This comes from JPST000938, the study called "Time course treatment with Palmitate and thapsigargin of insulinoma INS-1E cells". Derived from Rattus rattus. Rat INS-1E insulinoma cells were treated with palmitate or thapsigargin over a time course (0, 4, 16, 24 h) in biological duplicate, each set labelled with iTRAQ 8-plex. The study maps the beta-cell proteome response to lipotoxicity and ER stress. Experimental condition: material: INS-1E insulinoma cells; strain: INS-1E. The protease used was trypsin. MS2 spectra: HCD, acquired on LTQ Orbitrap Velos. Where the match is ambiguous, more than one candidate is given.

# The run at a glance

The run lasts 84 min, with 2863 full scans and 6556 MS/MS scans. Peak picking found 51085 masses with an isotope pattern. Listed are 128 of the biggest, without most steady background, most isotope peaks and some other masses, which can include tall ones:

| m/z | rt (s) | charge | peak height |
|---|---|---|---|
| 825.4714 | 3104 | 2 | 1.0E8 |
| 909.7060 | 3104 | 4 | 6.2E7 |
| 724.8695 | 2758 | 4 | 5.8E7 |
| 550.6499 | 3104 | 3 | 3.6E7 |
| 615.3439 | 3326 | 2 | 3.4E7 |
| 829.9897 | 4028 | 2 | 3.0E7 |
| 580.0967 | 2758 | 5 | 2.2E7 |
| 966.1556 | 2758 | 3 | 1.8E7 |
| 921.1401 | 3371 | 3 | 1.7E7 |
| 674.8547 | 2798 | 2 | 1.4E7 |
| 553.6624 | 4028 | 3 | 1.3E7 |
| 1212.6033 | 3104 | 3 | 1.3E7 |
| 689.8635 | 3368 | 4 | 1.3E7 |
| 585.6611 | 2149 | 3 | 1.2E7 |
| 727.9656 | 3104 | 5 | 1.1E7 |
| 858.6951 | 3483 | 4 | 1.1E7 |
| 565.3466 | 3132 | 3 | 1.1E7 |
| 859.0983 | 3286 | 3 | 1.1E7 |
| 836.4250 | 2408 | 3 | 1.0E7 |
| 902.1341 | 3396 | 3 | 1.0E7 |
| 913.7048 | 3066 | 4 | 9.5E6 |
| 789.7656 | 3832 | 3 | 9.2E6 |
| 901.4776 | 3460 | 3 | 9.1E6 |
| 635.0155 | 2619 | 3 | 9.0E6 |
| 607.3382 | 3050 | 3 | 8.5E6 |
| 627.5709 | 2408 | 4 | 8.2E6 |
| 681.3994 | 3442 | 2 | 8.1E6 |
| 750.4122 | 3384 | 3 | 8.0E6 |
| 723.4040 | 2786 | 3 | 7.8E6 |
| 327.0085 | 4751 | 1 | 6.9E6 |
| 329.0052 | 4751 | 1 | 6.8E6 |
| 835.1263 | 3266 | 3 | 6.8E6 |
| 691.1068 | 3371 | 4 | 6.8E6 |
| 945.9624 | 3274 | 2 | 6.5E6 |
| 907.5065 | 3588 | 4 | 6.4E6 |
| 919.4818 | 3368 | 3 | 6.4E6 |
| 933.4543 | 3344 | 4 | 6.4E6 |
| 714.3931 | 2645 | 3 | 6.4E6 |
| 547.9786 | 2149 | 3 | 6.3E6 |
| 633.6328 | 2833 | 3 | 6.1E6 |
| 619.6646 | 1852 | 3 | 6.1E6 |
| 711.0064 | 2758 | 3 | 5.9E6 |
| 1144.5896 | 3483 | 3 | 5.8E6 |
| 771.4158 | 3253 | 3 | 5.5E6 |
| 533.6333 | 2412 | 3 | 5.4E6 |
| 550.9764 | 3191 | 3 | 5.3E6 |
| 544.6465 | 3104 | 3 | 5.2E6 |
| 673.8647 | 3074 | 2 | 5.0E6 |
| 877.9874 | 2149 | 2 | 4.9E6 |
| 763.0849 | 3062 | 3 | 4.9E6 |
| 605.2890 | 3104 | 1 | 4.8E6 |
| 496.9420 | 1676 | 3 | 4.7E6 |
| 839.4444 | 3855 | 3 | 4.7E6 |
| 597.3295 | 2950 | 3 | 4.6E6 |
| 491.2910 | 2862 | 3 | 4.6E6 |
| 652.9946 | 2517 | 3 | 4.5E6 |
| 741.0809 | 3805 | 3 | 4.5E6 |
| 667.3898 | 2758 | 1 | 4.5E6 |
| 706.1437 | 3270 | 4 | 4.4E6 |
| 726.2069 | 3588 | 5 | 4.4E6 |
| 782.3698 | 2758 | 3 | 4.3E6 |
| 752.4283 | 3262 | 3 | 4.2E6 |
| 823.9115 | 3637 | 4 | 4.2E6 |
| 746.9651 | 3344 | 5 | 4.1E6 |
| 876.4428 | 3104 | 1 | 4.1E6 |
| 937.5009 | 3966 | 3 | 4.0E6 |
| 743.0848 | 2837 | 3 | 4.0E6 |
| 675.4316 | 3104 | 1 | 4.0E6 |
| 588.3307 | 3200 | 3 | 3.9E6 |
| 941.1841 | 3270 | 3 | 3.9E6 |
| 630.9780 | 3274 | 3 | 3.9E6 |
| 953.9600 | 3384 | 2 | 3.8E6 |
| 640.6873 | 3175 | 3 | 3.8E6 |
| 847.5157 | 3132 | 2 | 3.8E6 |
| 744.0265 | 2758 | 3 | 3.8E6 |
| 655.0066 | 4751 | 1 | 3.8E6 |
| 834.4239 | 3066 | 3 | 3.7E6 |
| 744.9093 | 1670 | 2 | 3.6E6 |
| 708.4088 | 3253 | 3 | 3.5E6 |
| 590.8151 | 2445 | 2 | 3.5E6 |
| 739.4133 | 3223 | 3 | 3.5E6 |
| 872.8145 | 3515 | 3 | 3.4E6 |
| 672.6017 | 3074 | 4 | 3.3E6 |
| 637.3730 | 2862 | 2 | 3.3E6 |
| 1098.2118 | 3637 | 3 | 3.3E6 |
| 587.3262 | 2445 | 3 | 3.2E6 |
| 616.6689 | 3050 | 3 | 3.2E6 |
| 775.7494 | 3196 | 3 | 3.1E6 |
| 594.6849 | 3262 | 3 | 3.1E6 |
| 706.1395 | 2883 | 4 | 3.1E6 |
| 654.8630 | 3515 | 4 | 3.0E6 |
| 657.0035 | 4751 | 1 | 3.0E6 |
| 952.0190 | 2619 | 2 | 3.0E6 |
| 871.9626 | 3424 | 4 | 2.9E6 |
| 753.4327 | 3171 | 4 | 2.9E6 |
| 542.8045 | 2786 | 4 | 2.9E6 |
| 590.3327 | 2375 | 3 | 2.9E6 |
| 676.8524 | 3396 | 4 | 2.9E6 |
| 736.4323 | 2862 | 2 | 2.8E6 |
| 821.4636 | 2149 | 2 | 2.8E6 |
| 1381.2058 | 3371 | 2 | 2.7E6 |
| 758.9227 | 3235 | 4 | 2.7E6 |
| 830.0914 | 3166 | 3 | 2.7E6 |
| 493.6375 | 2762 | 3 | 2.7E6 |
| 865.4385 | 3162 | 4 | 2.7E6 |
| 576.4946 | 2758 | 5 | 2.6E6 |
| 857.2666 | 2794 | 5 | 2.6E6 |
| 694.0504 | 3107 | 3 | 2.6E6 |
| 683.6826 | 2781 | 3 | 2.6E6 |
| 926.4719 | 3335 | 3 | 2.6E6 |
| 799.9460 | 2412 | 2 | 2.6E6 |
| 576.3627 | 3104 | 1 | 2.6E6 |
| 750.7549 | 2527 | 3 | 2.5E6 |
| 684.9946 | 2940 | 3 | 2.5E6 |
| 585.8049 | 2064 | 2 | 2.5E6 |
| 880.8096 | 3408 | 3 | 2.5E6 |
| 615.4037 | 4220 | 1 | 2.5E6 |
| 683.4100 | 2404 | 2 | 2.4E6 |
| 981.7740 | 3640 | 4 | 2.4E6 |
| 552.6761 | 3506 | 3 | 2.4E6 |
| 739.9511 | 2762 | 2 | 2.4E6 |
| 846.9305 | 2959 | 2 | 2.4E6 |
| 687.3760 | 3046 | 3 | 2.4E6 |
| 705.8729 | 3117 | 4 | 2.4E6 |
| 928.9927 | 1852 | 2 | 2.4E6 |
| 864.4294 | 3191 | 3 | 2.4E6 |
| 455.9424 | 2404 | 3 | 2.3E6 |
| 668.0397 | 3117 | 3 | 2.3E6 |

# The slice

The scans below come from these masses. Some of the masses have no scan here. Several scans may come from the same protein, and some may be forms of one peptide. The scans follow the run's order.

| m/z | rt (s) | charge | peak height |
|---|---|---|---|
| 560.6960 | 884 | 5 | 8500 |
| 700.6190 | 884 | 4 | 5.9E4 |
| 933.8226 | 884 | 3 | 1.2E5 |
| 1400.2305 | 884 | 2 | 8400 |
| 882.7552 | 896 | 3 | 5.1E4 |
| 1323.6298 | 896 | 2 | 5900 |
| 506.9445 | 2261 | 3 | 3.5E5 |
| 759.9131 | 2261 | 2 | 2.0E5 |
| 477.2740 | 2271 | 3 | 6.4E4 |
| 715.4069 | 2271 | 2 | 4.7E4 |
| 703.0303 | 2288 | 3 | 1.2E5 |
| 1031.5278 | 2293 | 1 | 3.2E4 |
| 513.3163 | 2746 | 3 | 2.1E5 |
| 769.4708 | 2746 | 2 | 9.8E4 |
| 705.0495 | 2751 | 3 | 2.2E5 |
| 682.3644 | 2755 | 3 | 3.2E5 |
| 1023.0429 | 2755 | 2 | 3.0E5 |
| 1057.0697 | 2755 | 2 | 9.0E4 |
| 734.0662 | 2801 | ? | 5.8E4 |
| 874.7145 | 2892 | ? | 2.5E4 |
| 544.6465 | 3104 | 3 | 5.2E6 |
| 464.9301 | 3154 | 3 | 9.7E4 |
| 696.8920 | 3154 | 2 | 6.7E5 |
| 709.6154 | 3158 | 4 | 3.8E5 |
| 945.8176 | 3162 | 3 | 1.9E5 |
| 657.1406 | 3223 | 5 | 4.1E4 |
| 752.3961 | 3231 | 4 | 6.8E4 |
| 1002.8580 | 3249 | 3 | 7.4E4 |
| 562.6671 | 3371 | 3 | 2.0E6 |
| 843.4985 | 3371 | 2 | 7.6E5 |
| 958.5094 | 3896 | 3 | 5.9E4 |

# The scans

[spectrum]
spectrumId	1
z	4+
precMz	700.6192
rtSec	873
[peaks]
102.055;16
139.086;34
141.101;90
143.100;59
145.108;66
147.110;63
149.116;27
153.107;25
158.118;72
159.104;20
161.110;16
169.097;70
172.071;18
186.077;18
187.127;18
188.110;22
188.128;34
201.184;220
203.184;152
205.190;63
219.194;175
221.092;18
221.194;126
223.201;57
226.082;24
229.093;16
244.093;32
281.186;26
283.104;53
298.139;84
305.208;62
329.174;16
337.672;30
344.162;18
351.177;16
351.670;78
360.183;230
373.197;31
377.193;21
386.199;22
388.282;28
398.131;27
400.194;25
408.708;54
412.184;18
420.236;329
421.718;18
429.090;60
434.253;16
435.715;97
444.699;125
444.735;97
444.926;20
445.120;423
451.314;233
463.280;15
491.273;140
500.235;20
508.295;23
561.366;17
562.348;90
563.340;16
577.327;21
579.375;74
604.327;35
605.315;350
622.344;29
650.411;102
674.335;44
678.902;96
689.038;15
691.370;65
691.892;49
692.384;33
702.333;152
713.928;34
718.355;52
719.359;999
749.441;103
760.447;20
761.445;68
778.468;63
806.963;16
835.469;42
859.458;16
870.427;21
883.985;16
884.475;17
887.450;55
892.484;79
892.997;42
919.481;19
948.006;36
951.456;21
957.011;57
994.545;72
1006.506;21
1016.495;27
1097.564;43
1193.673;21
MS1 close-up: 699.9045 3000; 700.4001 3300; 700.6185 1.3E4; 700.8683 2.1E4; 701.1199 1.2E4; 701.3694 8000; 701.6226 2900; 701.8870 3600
Identified fragments:
451.31  y1
579.38  y2
650.41  y3
778.47  y4
994.55  y6
713.93  y7^2
749.44  y8^2
806.96  y9^2
835.47  y10^2
892.48  y11^2
957.01  y12^2
420.24  b1
491.27  b2
605.32  b3
719.36  b4
887.45  b6
1016.50  b7
561.37  y2-H2O
562.35  y2-NH3
761.45  y4-NH3
883.99  y11-NH3^2
948.01  y12-H2O^2
702.33  b4-NH3
870.43  b6-NH3
463.28  a2
577.33  a3
691.37  a4
859.46  a6
141.10  int(PA-CO)
169.10  int(PA)
172.07  int(NG)
226.08  int(EN-H2O)
229.09  int(NN)
244.09  int(EN)
298.14  int(PAE)
412.18  int(NPAE)
102.06  immonium E
305.21  cleaved tag
692.38  a4 iso1
884.48  y11-NH3^2 iso1
893.00  y11^2 iso1
Peptide call: (+304.21)-DANNPAENGDAK(+304.21)TDQAQK(+304.21) (99%)
From: Non-histone chromosomal protein HMG-17 (ENSRNOG00000068549, A0A8I6AC51, Rattus norvegicus)

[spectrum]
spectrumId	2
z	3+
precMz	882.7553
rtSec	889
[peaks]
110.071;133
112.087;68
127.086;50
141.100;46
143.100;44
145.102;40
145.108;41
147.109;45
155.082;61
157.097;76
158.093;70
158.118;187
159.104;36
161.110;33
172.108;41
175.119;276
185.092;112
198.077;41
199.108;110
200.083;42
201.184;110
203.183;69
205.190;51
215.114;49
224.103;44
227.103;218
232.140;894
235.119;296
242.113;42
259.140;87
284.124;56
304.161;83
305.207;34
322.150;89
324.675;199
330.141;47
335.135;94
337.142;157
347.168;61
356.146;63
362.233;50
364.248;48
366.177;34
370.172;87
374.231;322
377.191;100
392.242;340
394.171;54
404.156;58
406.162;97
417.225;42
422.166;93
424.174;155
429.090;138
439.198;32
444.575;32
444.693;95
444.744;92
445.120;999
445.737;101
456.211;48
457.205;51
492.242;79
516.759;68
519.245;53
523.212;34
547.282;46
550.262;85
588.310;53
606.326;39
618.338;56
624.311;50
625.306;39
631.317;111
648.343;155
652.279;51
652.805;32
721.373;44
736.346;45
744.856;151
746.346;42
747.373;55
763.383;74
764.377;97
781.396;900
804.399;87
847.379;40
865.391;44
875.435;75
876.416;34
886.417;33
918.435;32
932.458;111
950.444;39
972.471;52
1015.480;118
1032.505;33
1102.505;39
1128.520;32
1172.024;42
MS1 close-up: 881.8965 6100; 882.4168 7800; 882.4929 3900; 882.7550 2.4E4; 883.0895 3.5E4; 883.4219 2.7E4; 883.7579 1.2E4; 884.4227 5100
Identified fragments:
175.12  y1
304.16  y2
648.34  y5
324.68  y5^2
763.38  y6
1032.51  y9
516.76  y9^2
624.31  y11^2
652.81  y12^2
744.86  y14^2
886.42  y17^2
950.44  y19^2
392.24  b1
618.34  b3
747.37  b4
804.40  b5
875.44  b6
932.46  b7
1172.02  b21^2
158.09  y1-NH3
631.32  y5-NH3
746.35  y6-NH3
847.38  y7-NH3
918.44  y8-NH3
1015.48  y9-NH3
1102.51  y10-NH3
736.35  y14-NH3^2
364.25  a1
224.10  int(PSG-H2O)
242.11  int(PSG)
284.12  int(GPE)
356.15  int(PEE)
370.17  int(PSGQ)
457.21  int(PSGQS)
112.09  immonium R-NH3
305.21  cleaved tag
Peptide call: (+304.21)-SPEEGAGPEPSGQSPATDSTRER (99%)
From: Extended synaptotagmin-1 (Esyt1, Q9Z1X1, Rattus norvegicus)

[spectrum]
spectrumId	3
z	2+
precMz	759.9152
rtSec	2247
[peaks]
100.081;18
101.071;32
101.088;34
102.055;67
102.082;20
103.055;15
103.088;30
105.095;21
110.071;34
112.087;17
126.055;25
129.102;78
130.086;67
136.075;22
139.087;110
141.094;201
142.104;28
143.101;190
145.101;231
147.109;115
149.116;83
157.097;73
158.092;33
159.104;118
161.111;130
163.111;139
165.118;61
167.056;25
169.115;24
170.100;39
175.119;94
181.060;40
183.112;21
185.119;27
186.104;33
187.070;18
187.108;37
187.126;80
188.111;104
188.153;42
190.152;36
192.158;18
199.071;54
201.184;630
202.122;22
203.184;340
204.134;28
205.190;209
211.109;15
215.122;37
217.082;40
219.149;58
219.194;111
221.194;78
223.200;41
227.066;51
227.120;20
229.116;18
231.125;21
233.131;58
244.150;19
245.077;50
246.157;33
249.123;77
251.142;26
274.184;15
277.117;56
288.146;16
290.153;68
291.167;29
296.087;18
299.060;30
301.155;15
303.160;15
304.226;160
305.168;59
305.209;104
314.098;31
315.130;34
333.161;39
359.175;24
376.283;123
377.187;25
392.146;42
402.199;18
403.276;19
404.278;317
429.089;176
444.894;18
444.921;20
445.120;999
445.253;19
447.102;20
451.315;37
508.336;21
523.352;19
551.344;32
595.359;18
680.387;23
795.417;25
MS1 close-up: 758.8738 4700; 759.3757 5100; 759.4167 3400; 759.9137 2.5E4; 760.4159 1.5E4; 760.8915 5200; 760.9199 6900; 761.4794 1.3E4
Identified fragments:
451.32  y1
508.34  y2
404.28  b1
551.34  b2
680.39  b3
795.42  b4
376.28  a1
523.35  a2
102.06  immonium E
305.21  cleaved tag
Peptide call: (+304.21)-VFEDESGK(+304.21) (90%)
From: D-aminoacyl-tRNA deacylase (Dtd1, B0K014, Rattus norvegicus)

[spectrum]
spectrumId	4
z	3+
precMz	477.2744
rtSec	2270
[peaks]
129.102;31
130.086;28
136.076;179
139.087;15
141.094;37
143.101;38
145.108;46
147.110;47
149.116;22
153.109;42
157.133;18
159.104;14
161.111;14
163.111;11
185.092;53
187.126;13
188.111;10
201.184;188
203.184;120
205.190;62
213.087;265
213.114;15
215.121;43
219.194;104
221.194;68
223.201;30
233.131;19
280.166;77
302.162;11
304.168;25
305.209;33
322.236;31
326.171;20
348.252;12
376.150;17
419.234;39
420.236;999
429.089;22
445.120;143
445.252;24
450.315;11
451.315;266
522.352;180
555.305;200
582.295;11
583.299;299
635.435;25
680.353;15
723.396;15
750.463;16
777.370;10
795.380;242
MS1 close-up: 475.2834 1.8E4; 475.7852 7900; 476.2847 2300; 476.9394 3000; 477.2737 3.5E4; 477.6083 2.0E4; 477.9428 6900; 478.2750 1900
Identified fragments:
451.32  y1
522.35  y2
635.44  y3
750.46  y4
420.24  b1
583.30  b2
680.35  b3
795.38  b4
777.37  b4-H2O
555.31  a2
185.09  int(PD-CO)
213.09  int(PD)
326.17  int(PDL)
376.15  int(YPD)
136.08  immonium Y
305.21  cleaved tag
Peptide call: (+304.21)-DYPDLAK(+304.21) (99%)
From: Sterol carrier protein 2 (Scp2, P11915, Rattus norvegicus)

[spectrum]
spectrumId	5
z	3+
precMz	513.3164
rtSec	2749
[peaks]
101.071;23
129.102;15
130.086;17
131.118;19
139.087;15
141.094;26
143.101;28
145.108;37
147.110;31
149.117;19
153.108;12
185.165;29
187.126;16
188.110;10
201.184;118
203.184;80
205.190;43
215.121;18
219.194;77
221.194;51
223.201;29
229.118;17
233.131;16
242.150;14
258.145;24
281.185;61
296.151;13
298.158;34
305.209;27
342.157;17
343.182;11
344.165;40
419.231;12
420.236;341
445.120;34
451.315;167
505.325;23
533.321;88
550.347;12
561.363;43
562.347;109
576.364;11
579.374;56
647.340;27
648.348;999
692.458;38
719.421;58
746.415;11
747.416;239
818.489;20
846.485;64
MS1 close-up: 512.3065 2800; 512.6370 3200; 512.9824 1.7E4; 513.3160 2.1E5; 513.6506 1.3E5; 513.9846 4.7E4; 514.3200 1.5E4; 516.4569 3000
Identified fragments:
451.32  y1
579.37  y2
692.46  y3
420.24  b1
533.32  b2
648.35  b3
747.42  b4
846.49  b5
561.36  y2-H2O
562.35  y2-NH3
505.33  a2
719.42  a4
818.49  a5
229.12  int(ID)
242.15  int(IQ)
101.07  immonium Q
305.21  cleaved tag
Peptide call: (+304.21)-DIDVVIQK(+304.21) (99%)
From: Poly [ADP-ribose] polymerase (Parp8, F1M9T2, Rattus norvegicus)

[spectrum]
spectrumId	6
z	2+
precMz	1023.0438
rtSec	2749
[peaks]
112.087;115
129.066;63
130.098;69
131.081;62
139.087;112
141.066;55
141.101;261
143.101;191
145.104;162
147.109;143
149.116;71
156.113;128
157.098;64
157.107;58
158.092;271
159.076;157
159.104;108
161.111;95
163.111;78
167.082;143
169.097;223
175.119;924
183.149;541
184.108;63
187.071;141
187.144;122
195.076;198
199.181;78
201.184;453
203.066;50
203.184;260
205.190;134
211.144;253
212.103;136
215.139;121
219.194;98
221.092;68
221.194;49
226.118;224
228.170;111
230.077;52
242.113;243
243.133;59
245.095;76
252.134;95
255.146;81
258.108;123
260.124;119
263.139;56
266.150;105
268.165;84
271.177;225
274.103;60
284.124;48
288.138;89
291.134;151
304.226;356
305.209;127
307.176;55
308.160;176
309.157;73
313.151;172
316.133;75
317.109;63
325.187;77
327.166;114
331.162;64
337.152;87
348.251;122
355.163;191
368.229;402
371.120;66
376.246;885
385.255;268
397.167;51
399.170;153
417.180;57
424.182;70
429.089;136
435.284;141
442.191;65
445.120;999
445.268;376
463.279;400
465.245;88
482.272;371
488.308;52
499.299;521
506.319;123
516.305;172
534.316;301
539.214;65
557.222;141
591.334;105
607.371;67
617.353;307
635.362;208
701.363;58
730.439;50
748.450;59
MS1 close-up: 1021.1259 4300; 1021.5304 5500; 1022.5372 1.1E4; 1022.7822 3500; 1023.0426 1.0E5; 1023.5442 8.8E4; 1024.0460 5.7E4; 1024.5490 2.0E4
Identified fragments:
175.12  y1
385.26  y3
499.30  y4
701.36  y6
376.25  b1
463.28  b2
534.32  b3
635.36  b4
748.45  b5
157.11  y1-H2O
158.09  y1-NH3
271.18  y2-NH3
368.23  y3-NH3
482.27  y4-NH3
445.27  b2-H2O
516.31  b3-H2O
617.35  b4-H2O
730.44  b5-H2O
348.25  a1
435.28  a2
506.32  a3
607.37  a4
226.12  int(PAG)
242.11  int(SAT-H2O)
258.11  int(AGE)
260.12  int(SAT)
274.10  int(GES)
317.11  int(SDN)
325.19  int(NPL)
355.16  int(EPAG)
442.19  int(PAGES)
557.22  int(PAGESD)
112.09  immonium R-NH3
305.21  cleaved tag
Peptide call: (+304.21)-ASATIIEPAGESDNPLR (99%)
From: Integrator complex subunit 4 (Ints4, A0ABK0LSN0, Rattus norvegicus)

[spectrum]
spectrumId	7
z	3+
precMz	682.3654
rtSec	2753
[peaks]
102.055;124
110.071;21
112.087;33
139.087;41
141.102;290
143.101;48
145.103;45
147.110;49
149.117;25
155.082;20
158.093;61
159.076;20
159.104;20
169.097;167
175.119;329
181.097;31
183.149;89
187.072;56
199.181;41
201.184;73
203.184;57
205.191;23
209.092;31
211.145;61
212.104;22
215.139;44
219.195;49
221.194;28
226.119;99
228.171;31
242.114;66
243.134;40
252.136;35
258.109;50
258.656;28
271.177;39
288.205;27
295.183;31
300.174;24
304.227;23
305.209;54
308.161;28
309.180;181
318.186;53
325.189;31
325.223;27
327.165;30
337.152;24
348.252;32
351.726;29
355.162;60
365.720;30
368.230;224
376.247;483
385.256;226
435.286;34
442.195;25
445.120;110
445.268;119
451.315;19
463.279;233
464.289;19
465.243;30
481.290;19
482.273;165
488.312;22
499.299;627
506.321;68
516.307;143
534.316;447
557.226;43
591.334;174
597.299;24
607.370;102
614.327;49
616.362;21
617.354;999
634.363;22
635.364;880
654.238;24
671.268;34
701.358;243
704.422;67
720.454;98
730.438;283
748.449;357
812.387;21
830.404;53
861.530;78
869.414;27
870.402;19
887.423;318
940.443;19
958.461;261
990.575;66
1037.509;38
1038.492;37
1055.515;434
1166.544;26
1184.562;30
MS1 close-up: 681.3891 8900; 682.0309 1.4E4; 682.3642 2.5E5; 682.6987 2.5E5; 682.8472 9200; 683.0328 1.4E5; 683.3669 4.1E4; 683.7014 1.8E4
The same neutral mass as scan 6, at another charge and at about the same time. The peaks in common include that scan's b2, b3, b4, b5, y1, y3, y4 and y6.
Identified fragments:
175.12  y1
288.21  y2
385.26  y3
499.30  y4
614.33  y5
701.36  y6
830.40  y7
887.42  y8
958.46  y9
1055.52  y10
1184.56  y11
376.25  b1
463.28  b2
534.32  b3
635.36  b4
748.45  b5
861.53  b6
990.58  b7
158.09  y1-NH3
271.18  y2-NH3
368.23  y3-NH3
481.29  y4-H2O
482.27  y4-NH3
597.30  y5-NH3
812.39  y7-H2O
869.41  y8-H2O
870.40  y8-NH3
940.44  y9-H2O
1037.51  y10-H2O
1038.49  y10-NH3
1166.54  y11-H2O
445.27  b2-H2O
516.31  b3-H2O
617.35  b4-H2O
730.44  b5-H2O
348.25  a1
435.29  a2
506.32  a3
607.37  a4
720.45  a5
141.10  int(PA-CO)
159.08  int(SA)
169.10  int(PA)
183.15  int(PL-CO)
187.07  int(GE)
211.15  int(PL)
212.10  int(NP)
215.14  int(TI)
226.12  int(PAG)
243.13  int(IE)
258.11  int(AGE)
325.19  int(NPL)
355.16  int(EPAG)
442.20  int(PAGES)
557.23  int(PAGESD)
102.06  immonium E
112.09  immonium R-NH3
305.21  cleaved tag
464.29  b2 iso1
Peptide call: (+304.21)-ASATIIEPAGESDNPLR (99%)
From: Integrator complex subunit 4 (Ints4, A0ABK0LSN0, Rattus norvegicus)

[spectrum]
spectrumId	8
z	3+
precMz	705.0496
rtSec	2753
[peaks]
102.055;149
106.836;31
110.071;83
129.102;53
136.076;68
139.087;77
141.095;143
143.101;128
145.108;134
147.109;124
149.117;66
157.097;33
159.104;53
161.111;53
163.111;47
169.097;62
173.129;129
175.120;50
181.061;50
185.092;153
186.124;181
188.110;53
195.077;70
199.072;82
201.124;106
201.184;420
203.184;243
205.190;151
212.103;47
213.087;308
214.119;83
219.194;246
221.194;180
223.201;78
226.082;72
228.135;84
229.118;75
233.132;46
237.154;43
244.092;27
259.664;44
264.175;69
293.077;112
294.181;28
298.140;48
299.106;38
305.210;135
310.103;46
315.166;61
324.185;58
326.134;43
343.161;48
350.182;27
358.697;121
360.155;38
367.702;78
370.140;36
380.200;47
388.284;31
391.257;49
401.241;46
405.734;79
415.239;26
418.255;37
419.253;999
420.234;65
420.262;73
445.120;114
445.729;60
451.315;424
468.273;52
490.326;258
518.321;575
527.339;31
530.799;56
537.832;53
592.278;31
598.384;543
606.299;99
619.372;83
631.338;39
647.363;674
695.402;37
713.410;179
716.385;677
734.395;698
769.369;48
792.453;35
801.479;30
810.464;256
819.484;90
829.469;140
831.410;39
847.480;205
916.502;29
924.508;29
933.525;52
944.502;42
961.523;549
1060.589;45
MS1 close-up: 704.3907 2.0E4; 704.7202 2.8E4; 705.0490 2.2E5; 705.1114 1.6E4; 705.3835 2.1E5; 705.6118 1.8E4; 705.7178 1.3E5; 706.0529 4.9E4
Identified fragments:
451.32  y1
598.38  y2
713.41  y3
810.46  y4
405.73  y4^2
924.51  y5
419.25  b1
518.32  b2
647.36  b3
734.40  b4
847.48  b5
961.52  b6
1060.59  b7
695.40  y3-H2O
792.45  y4-H2O
716.39  b4-H2O
829.47  b5-H2O
944.50  b6-NH3
391.26  a1
490.33  a2
619.37  a3
819.48  a5
933.53  a6
173.13  int(SI-CO)
185.09  int(PD-CO)
186.12  int(NV-CO)
201.12  int(SI)
212.10  int(NP)
213.09  int(PD)
214.12  int(NV)
226.08  int(EN-H2O)
228.14  int(IN)
229.12  int(VE)
244.09  int(EN)
315.17  int(SIN)
343.16  int(NVE)
360.16  int(PDF)
102.06  immonium E
305.21  cleaved tag
420.26  b1 iso1
Peptide call: (+304.21)-NVESINVENPDFK(+304.21) (99%)
From: NAD-dependent protein deacetylase sirtuin-1 (Sirt1, A0A0G2JZ79, Rattus norvegicus)

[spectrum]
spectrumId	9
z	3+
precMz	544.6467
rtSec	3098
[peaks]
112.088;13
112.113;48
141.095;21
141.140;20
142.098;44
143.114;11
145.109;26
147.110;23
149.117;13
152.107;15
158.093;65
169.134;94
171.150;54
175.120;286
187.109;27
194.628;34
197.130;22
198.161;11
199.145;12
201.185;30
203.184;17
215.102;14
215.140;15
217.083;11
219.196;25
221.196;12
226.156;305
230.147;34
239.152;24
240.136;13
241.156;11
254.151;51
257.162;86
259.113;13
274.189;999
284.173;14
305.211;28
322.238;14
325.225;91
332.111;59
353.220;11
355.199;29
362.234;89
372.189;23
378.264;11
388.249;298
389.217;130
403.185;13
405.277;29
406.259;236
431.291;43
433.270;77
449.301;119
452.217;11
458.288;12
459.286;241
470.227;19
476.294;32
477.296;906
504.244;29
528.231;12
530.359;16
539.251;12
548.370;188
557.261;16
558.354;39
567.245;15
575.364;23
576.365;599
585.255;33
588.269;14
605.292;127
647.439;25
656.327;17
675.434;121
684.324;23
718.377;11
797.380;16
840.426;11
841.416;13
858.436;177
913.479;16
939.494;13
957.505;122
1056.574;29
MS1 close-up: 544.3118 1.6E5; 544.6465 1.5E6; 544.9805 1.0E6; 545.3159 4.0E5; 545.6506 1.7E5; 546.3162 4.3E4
Identified fragments:
175.12  y1
274.19  y2
389.22  y3
504.24  y4
605.29  y5
718.38  y6
858.44  y8
957.51  y9
1056.57  y10
406.26  b1
477.30  b2
576.37  b3
675.43  b4
158.09  y1-NH3
257.16  y2-NH3
372.19  y3-NH3
588.27  y5-NH3
840.43  y8-H2O
841.42  y8-NH3
939.49  y9-H2O
459.29  b2-H2O
558.35  b3-H2O
378.26  a1
449.30  a2
548.37  a3
647.44  a4
169.13  int(T(-18.01)I-CO)
171.15  int(VV-CO)
187.11  int(DV-CO)
197.13  int(T(-18.01)I)
199.15  int(VV)
215.10  int(DV)
215.14  int(IT)
217.08  int(TD)
240.14  int(VGT(-18.01))
254.15  int(GT(-18.01)I)
332.11  int(TDD)
353.22  int(VGT(-18.01)I)
355.20  int(GT(-18.01)IT)
112.09  immonium R-NH3
305.21  cleaved tag
Peptide call: (+304.21)-TAVVVGT(-18.01)ITDDVR (90%)
From: Large ribosomal subunit protein eL18 (Rpl18, P12001, Rattus norvegicus)

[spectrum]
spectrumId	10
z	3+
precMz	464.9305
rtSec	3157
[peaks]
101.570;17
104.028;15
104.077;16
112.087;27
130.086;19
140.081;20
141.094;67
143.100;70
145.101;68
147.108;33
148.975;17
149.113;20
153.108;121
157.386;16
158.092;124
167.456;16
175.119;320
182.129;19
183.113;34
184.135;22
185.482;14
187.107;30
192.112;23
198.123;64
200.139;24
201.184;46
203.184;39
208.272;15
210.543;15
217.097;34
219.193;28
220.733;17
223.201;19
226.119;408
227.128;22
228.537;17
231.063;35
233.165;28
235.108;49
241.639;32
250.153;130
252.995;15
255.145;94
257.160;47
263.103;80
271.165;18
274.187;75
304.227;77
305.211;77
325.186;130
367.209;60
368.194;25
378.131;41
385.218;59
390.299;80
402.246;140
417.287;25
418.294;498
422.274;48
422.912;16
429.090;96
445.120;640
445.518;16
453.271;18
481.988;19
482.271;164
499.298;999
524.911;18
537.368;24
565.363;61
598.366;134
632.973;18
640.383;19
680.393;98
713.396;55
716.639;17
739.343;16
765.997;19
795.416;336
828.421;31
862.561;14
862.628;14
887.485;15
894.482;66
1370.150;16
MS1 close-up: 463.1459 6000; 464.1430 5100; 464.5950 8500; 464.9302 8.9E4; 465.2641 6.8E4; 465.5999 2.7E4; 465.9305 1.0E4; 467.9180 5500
Identified fragments:
175.12  y1
274.19  y2
402.25  y3
499.30  y4
250.15  y4^2
598.37  y5
713.40  y6
828.42  y7
418.29  b1
565.36  b2
680.39  b3
795.42  b4
894.48  b5
158.09  y1-NH3
257.16  y2-NH3
385.22  y3-NH3
482.27  y4-NH3
241.64  y4-NH3^2
390.30  a1
537.37  a2
198.12  int(PQ-CO)
226.12  int(PQ)
231.06  int(DD)
235.11  int(FD-CO)
263.10  int(FD)
325.19  int(VPQ)
378.13  int(FDD)
112.09  immonium R-NH3
305.21  cleaved tag
Peptide call: (+304.21)-LFDDVPQVR (99%)
From: Dynein, axonemal, assembly factor 5 (Dnaaf5, A0ABK0LDA6, Rattus norvegicus)

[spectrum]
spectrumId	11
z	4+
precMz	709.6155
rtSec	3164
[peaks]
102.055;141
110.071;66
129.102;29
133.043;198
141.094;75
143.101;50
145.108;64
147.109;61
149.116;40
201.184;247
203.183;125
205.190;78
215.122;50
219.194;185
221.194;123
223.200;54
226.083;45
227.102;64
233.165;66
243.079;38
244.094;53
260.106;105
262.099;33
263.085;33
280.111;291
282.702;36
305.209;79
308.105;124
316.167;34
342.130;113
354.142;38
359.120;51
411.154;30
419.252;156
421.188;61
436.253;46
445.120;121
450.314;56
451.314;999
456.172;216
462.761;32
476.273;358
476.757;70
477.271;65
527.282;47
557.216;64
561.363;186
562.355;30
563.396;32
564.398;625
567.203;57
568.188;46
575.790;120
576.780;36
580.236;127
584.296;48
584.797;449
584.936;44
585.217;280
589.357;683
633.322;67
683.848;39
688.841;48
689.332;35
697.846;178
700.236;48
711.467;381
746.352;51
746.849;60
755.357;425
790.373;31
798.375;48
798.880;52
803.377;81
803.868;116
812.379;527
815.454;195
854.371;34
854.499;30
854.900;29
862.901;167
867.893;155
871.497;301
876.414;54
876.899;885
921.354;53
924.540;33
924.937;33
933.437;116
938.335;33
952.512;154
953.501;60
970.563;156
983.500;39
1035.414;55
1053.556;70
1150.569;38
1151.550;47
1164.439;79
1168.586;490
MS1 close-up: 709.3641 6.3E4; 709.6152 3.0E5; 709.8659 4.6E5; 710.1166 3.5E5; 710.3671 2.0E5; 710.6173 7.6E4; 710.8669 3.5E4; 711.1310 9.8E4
Identified fragments:
451.31  y1
564.40  y2
282.70  y2^2
711.47  y3
871.50  y4
436.25  y4^2
970.56  y5
419.25  b1
476.27  b2
589.36  b3
815.45  b5
952.51  b6
476.76  b6^2
1053.56  b7
527.28  b7^2
1168.59  b8
584.80  b8^2
633.32  b9^2
697.85  b10^2
755.36  b11^2
812.38  b12^2
876.90  b13^2
933.44  b14^2
477.27  y5-NH3^2
1150.57  b8-H2O
1151.55  b8-NH3
575.79  b8-H2O^2
688.84  b10-H2O^2
689.33  b10-NH3^2
746.35  b11-H2O^2
746.85  b11-NH3^2
803.38  b12-H2O^2
803.87  b12-NH3^2
867.89  b13-H2O^2
924.94  b14-NH3^2
561.36  a3
226.08  int(NE-H2O)
227.10  int(PE)
244.09  int(NE)
260.11  int(VC(+57.02))
280.11  int(C(+57.02)F-CO)
308.11  int(C(+57.02)F)
342.13  int(DPE)
354.14  int(HTD)
359.12  int(EDN)
421.19  int(C(+57.02)FL)
456.17  int(PEDN)
580.24  int(PEHTD)
585.22  int(PEDNE)
102.06  immonium E
110.07  immonium H
133.04  immonium C(cam)
305.21  cleaved tag
953.50  b6 iso1
Peptide call: (+304.21)-NGLPEHTDPEDNEIVC(+57.02)FLK(+304.21) (99%)
From: GTPase activating protein and VPS9 domains 1 (Gapvd1, A0A8I5Y674, Rattus norvegicus)

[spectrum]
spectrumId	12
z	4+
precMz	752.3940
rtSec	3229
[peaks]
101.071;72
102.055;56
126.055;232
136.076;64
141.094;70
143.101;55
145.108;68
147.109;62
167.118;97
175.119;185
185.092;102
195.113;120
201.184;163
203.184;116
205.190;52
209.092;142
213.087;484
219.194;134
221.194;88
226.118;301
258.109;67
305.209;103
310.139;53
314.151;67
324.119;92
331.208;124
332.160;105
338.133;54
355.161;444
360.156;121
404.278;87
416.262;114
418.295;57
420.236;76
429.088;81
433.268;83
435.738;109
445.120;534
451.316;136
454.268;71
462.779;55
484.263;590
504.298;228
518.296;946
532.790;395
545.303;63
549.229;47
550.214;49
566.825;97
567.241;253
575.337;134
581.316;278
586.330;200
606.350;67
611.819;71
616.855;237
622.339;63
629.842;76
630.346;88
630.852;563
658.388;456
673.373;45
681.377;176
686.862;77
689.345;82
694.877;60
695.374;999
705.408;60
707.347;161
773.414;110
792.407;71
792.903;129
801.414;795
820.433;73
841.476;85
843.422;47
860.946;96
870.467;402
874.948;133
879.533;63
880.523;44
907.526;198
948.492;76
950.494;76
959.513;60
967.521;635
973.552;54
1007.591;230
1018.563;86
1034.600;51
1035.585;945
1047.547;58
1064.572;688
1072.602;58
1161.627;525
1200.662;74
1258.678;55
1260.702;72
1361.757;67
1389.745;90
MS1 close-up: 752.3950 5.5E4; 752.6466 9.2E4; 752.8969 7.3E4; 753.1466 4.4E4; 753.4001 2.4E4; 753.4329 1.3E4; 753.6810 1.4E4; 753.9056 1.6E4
Identified fragments:
175.12  y1
416.26  y3
545.30  y4
658.39  y5
773.41  y6
870.47  y7
435.74  y7^2
967.52  y8
484.26  y8^2
1064.57  y9
532.79  y9^2
1161.63  y10
581.32  y10^2
1258.68  y11
629.84  y11^2
404.28  b1
907.53  b5
454.27  b5^2
1035.59  b6
518.30  b6^2
566.83  b7^2
1260.70  b8
630.85  b8^2
1389.75  b9
695.37  b9^2
801.41  b11^2
874.95  b12^2
950.49  y8-NH3
1047.55  y9-NH3
1018.56  b6-NH3
622.34  b8-NH3^2
686.86  b9-NH3^2
792.41  b11-H2O^2
792.90  b11-NH3^2
879.53  a5
1007.59  a6
1361.76  a9
167.12  int(PP-CO)
185.09  int(PD-CO)
195.11  int(PP)
213.09  int(PD)
226.12  int(QP)
258.11  int(QE)
310.14  int(PPD)
355.16  int(PQE)
360.16  int(PDF)
567.24  int(PQEPD)
101.07  immonium Q
102.06  immonium E
305.21  cleaved tag
630.35  y11^2 iso1
880.52  a5 iso1
Peptide call: (+304.21)-VREAFQPQEPDFPPPPPDLEQLR (99%)
From: Vinculin (Vcl, P85972, Rattus norvegicus)

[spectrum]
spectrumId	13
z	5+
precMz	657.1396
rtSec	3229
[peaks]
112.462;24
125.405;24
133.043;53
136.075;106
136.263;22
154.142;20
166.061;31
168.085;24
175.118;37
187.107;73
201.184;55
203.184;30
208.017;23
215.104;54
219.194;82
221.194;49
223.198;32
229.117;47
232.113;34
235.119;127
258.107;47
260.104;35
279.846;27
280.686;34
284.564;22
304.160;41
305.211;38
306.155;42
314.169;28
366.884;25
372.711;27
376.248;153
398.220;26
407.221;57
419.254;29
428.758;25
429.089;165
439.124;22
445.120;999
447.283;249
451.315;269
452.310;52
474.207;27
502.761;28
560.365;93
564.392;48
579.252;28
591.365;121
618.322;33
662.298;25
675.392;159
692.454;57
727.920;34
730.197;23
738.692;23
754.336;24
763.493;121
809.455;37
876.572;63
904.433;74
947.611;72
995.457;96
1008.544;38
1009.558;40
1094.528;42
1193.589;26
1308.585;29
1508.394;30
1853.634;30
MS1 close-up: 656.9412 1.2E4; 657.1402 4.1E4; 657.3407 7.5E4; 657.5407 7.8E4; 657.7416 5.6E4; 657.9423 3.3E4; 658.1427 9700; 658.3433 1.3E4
Identified fragments:
451.32  y1
564.39  y2
692.45  y4
763.49  y5
876.57  y6
947.61  y7
591.37  y9^2
727.92  y12^2
809.46  y13^2
376.25  b1
447.28  b2
560.37  b3
675.39  b4
995.46  b6
1094.53  b7
1193.59  b8
306.16  int(PHA)
314.17  int(VVD)
133.04  immonium C(cam)
136.08  immonium Y
305.21  cleaved tag
Peptide call: (+304.21)-AALDC(+57.02)C(+57.02)VVDVQEYSADPHAIAGALK(+304.21) (99%)
From: Rho GTPase-activating protein 44 (Arhgap44, F1LQX4, Rattus norvegicus)

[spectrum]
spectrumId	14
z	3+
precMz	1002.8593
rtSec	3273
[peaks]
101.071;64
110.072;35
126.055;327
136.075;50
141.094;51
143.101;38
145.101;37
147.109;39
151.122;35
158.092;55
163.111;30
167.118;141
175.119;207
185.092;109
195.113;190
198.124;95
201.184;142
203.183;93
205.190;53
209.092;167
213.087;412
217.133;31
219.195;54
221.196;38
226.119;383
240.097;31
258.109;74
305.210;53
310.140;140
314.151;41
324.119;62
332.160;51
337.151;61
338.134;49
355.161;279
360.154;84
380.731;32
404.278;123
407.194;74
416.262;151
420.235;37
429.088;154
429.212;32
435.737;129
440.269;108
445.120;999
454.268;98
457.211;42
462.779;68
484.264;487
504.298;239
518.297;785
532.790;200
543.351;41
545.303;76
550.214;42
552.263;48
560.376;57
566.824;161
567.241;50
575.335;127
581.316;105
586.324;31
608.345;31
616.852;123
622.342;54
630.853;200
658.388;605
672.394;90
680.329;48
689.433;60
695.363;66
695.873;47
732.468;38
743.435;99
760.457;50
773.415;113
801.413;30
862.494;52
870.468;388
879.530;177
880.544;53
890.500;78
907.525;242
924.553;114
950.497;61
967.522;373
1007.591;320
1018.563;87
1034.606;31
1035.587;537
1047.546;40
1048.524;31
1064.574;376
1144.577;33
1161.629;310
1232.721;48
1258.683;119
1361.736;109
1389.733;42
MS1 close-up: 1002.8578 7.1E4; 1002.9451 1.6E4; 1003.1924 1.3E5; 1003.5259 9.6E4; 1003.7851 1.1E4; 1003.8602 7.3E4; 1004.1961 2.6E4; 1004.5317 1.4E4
The same neutral mass as scan 12, in a different charge state. Shared peaks include that scan's y7^2, y8, y8^2, y9, y9^2, y10, y10^2 and y11.
Identified fragments:
175.12  y1
416.26  y3
545.30  y4
658.39  y5
773.42  y6
870.47  y7
435.74  y7^2
967.52  y8
484.26  y8^2
1064.57  y9
532.79  y9^2
1161.63  y10
581.32  y10^2
1258.68  y11
404.28  b1
560.38  b2
760.46  b4
380.73  b4^2
907.53  b5
454.27  b5^2
1035.59  b6
518.30  b6^2
566.82  b7^2
630.85  b8^2
1389.73  b9
801.41  b11^2
158.09  y1-NH3
950.50  y8-NH3
1047.55  y9-NH3
543.35  b2-NH3
672.39  b3-NH3
743.44  b4-NH3
890.50  b5-NH3
1018.56  b6-NH3
622.34  b8-NH3^2
732.47  a4
879.53  a5
1007.59  a6
1361.74  a9
167.12  int(PP-CO)
185.09  int(PD-CO)
195.11  int(PP)
198.12  int(QP-CO)
213.09  int(PD)
226.12  int(QP)
240.10  int(QE-H2O)
258.11  int(QE)
310.14  int(PPD)
337.15  int(PQE-H2O)
355.16  int(PQE)
360.15  int(PDF)
407.19  int(PPPD)
457.21  int(PDFP)
552.26  int(PPDLE)
567.24  int(PQEPD)
680.33  int(PPDLEQ)
101.07  immonium Q
305.21  cleaved tag
880.54  a5 iso1
Peptide call: (+304.21)-VREAFQPQEPDFPPPPPDLEQLR (99%)
From: Vinculin (Vcl, P85972, Rattus norvegicus)

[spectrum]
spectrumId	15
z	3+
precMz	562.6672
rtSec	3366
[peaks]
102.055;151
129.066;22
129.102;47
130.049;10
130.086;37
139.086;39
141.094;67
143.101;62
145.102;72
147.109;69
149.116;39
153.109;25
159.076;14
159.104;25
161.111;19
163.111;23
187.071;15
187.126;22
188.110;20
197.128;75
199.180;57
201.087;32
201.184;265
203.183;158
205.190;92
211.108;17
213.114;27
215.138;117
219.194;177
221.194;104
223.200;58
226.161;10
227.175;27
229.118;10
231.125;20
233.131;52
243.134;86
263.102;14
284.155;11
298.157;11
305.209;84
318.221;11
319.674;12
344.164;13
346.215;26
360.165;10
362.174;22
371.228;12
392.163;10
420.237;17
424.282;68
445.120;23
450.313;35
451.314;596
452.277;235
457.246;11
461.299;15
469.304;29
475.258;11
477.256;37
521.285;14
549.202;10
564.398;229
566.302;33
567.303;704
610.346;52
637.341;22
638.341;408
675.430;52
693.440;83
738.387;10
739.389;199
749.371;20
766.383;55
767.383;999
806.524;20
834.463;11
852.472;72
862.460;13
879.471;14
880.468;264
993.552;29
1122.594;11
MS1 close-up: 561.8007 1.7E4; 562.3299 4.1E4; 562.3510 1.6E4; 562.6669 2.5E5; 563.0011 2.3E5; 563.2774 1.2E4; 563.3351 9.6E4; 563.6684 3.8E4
Identified fragments:
451.31  y1
226.16  y1^2
564.40  y2
693.44  y3
806.52  y4
452.28  b1
567.30  b2
638.34  b3
767.38  b4
880.47  b5
993.55  b6
1122.59  b7
675.43  y3-H2O
749.37  b4-H2O
862.46  b5-H2O
424.28  a1
610.35  a3
739.39  a4
852.47  a5
159.08  int(DA-CO)
187.07  int(DA)
199.18  int(LL-CO)
201.09  int(AE)
215.14  int(EL-CO)
227.18  int(LL)
243.13  int(EL)
469.30  int(LLEI)
102.06  immonium E
305.21  cleaved tag
Peptide call: (+304.21)-FDAELLEIK(+304.21) (99%)
From: RWD domain-containing protein 1 (Rwdd1, Q99ND9, Rattus norvegicus)

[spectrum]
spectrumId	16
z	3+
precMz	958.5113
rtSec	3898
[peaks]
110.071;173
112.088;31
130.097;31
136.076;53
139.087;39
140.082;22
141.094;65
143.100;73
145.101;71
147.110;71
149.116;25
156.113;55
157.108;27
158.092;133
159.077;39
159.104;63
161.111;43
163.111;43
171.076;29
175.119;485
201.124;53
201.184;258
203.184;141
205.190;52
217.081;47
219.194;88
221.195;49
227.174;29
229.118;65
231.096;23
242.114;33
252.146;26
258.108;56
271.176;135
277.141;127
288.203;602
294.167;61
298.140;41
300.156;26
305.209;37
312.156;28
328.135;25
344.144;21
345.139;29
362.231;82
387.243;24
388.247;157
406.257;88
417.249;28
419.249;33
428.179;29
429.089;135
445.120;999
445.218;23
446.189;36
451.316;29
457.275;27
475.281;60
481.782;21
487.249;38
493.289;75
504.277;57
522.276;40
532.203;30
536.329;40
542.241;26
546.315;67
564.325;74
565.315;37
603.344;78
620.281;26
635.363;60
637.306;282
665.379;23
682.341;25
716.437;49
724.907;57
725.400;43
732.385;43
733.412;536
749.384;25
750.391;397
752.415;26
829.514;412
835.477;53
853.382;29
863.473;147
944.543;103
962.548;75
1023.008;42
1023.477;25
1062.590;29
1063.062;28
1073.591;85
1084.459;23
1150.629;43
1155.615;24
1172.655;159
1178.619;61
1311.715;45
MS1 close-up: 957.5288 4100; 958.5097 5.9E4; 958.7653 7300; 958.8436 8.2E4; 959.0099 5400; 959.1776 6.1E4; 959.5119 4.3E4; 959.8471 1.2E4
Identified fragments:
175.12  y1
288.20  y2
417.25  y3
504.28  y4
603.34  y5
716.44  y6
829.51  y7
944.54  y8
1073.59  y9
1172.66  y10
733.41  y12^2
1062.59  y18^2
1155.62  y20^2
406.26  b1
493.29  b2
564.33  b3
635.36  b4
750.39  b5
863.47  b6
962.55  b7
1023.01  b16^2
157.11  y1-H2O
158.09  y1-NH3
271.18  y2-NH3
487.25  y4-NH3
1311.72  y11-NH3
724.91  y12-NH3^2
475.28  b2-H2O
546.32  b3-H2O
732.39  b5-H2O
536.33  a3
835.48  a6
159.08  int(SA)
201.12  int(VT)
217.08  int(TD)
227.17  int(LI)
229.12  int(DL)
231.10  int(TE)
258.11  int(AAD)
294.17  int(HR)
300.16  int(ADL)
344.14  int(VED)
345.14  int(SAAD)
522.28  int(HRVE)
110.07  immonium H
112.09  immonium R-NH3
305.21  cleaved tag
725.40  y12-NH3^2 iso1
Peptide call: (+304.21)-TSAADLVTETDHRVEDLIVSELR (99%)
From: Inositol monophosphatase 2 (Impa2, Q8CIN7, Rattus norvegicus)

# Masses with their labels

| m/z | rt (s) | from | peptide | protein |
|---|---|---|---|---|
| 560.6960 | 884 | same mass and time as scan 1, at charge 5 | (+304.21)-DANNPAENGDAK(+304.21)TDQAQK(+304.21) | Non-histone chromosomal protein HMG-17 (A0A8I6AC51) |
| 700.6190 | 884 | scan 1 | (+304.21)-DANNPAENGDAK(+304.21)TDQAQK(+304.21) | Non-histone chromosomal protein HMG-17 (A0A8I6AC51) |
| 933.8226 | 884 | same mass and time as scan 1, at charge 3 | (+304.21)-DANNPAENGDAK(+304.21)TDQAQK(+304.21) | Non-histone chromosomal protein HMG-17 (A0A8I6AC51) |
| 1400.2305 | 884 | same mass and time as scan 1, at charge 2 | (+304.21)-DANNPAENGDAK(+304.21)TDQAQK(+304.21) | Non-histone chromosomal protein HMG-17 (A0A8I6AC51) |
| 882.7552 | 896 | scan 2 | (+304.21)-SPEEGAGPEPSGQSPATDSTRER | Esyt1 |
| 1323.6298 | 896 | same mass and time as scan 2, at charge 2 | (+304.21)-SPEEGAGPEPSGQSPATDSTRER | Esyt1 |
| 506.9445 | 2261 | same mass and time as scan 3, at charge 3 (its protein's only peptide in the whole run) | (+304.21)-VFEDESGK(+304.21) | Dtd1 (rests on one peptide) |
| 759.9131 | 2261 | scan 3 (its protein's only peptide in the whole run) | (+304.21)-VFEDESGK(+304.21) | Dtd1 (rests on one peptide) |
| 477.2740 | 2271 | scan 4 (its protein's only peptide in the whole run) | (+304.21)-DYPDLAK(+304.21) | Scp2 (rests on one peptide) |
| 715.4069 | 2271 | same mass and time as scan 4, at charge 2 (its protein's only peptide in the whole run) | (+304.21)-DYPDLAK(+304.21) | Scp2 (rests on one peptide) |
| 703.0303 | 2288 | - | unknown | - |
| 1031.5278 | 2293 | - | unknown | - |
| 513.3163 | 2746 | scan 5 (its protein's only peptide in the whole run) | (+304.21)-DIDVVIQK(+304.21) | Parp8 (rests on one peptide) |
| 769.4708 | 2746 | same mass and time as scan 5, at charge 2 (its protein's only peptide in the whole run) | (+304.21)-DIDVVIQK(+304.21) | Parp8 (rests on one peptide) |
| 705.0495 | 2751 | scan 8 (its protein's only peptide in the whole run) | (+304.21)-NVESINVENPDFK(+304.21) | Sirt1 (rests on one peptide) |
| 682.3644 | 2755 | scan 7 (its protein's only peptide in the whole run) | (+304.21)-ASATIIEPAGESDNPLR | Ints4 (rests on one peptide) |
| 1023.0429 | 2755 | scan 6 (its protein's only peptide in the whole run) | (+304.21)-ASATIIEPAGESDNPLR | Ints4 (rests on one peptide) |
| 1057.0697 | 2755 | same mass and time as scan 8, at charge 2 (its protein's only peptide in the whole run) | (+304.21)-NVESINVENPDFK(+304.21) | Sirt1 (rests on one peptide) |
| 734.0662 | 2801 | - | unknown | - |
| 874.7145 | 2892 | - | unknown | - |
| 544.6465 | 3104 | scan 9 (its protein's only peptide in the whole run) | (+304.21)-TAVVVGT(-18.01)ITDDVR | Rpl18 (rests on one peptide) |
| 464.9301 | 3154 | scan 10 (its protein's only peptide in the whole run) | (+304.21)-LFDDVPQVR | Dnaaf5 (rests on one peptide) |
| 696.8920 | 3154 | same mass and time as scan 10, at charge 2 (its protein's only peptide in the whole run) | (+304.21)-LFDDVPQVR | Dnaaf5 (rests on one peptide) |
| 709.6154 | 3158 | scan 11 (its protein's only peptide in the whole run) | (+304.21)-NGLPEHTDPEDNEIVC(+57.02)FLK(+304.21) | Gapvd1 (rests on one peptide) |
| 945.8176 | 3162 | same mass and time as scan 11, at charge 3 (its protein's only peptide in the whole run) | (+304.21)-NGLPEHTDPEDNEIVC(+57.02)FLK(+304.21) | Gapvd1 (rests on one peptide) |
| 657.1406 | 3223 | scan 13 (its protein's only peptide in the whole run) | (+304.21)-AALDC(+57.02)C(+57.02)VVDVQEYSADPHAIAGALK(+304.21) | Arhgap44 (rests on one peptide) |
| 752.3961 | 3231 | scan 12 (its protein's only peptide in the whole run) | (+304.21)-VREAFQPQEPDFPPPPPDLEQLR | Vcl (rests on one peptide) |
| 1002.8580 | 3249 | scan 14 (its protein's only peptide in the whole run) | (+304.21)-VREAFQPQEPDFPPPPPDLEQLR | Vcl (rests on one peptide) |
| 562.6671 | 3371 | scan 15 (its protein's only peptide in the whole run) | (+304.21)-FDAELLEIK(+304.21) | Rwdd1 (rests on one peptide) |
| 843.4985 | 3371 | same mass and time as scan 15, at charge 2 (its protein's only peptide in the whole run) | (+304.21)-FDAELLEIK(+304.21) | Rwdd1 (rests on one peptide) |
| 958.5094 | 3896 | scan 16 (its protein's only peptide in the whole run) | (+304.21)-TSAADLVTETDHRVEDLIVSELR | Impa2 (rests on one peptide) |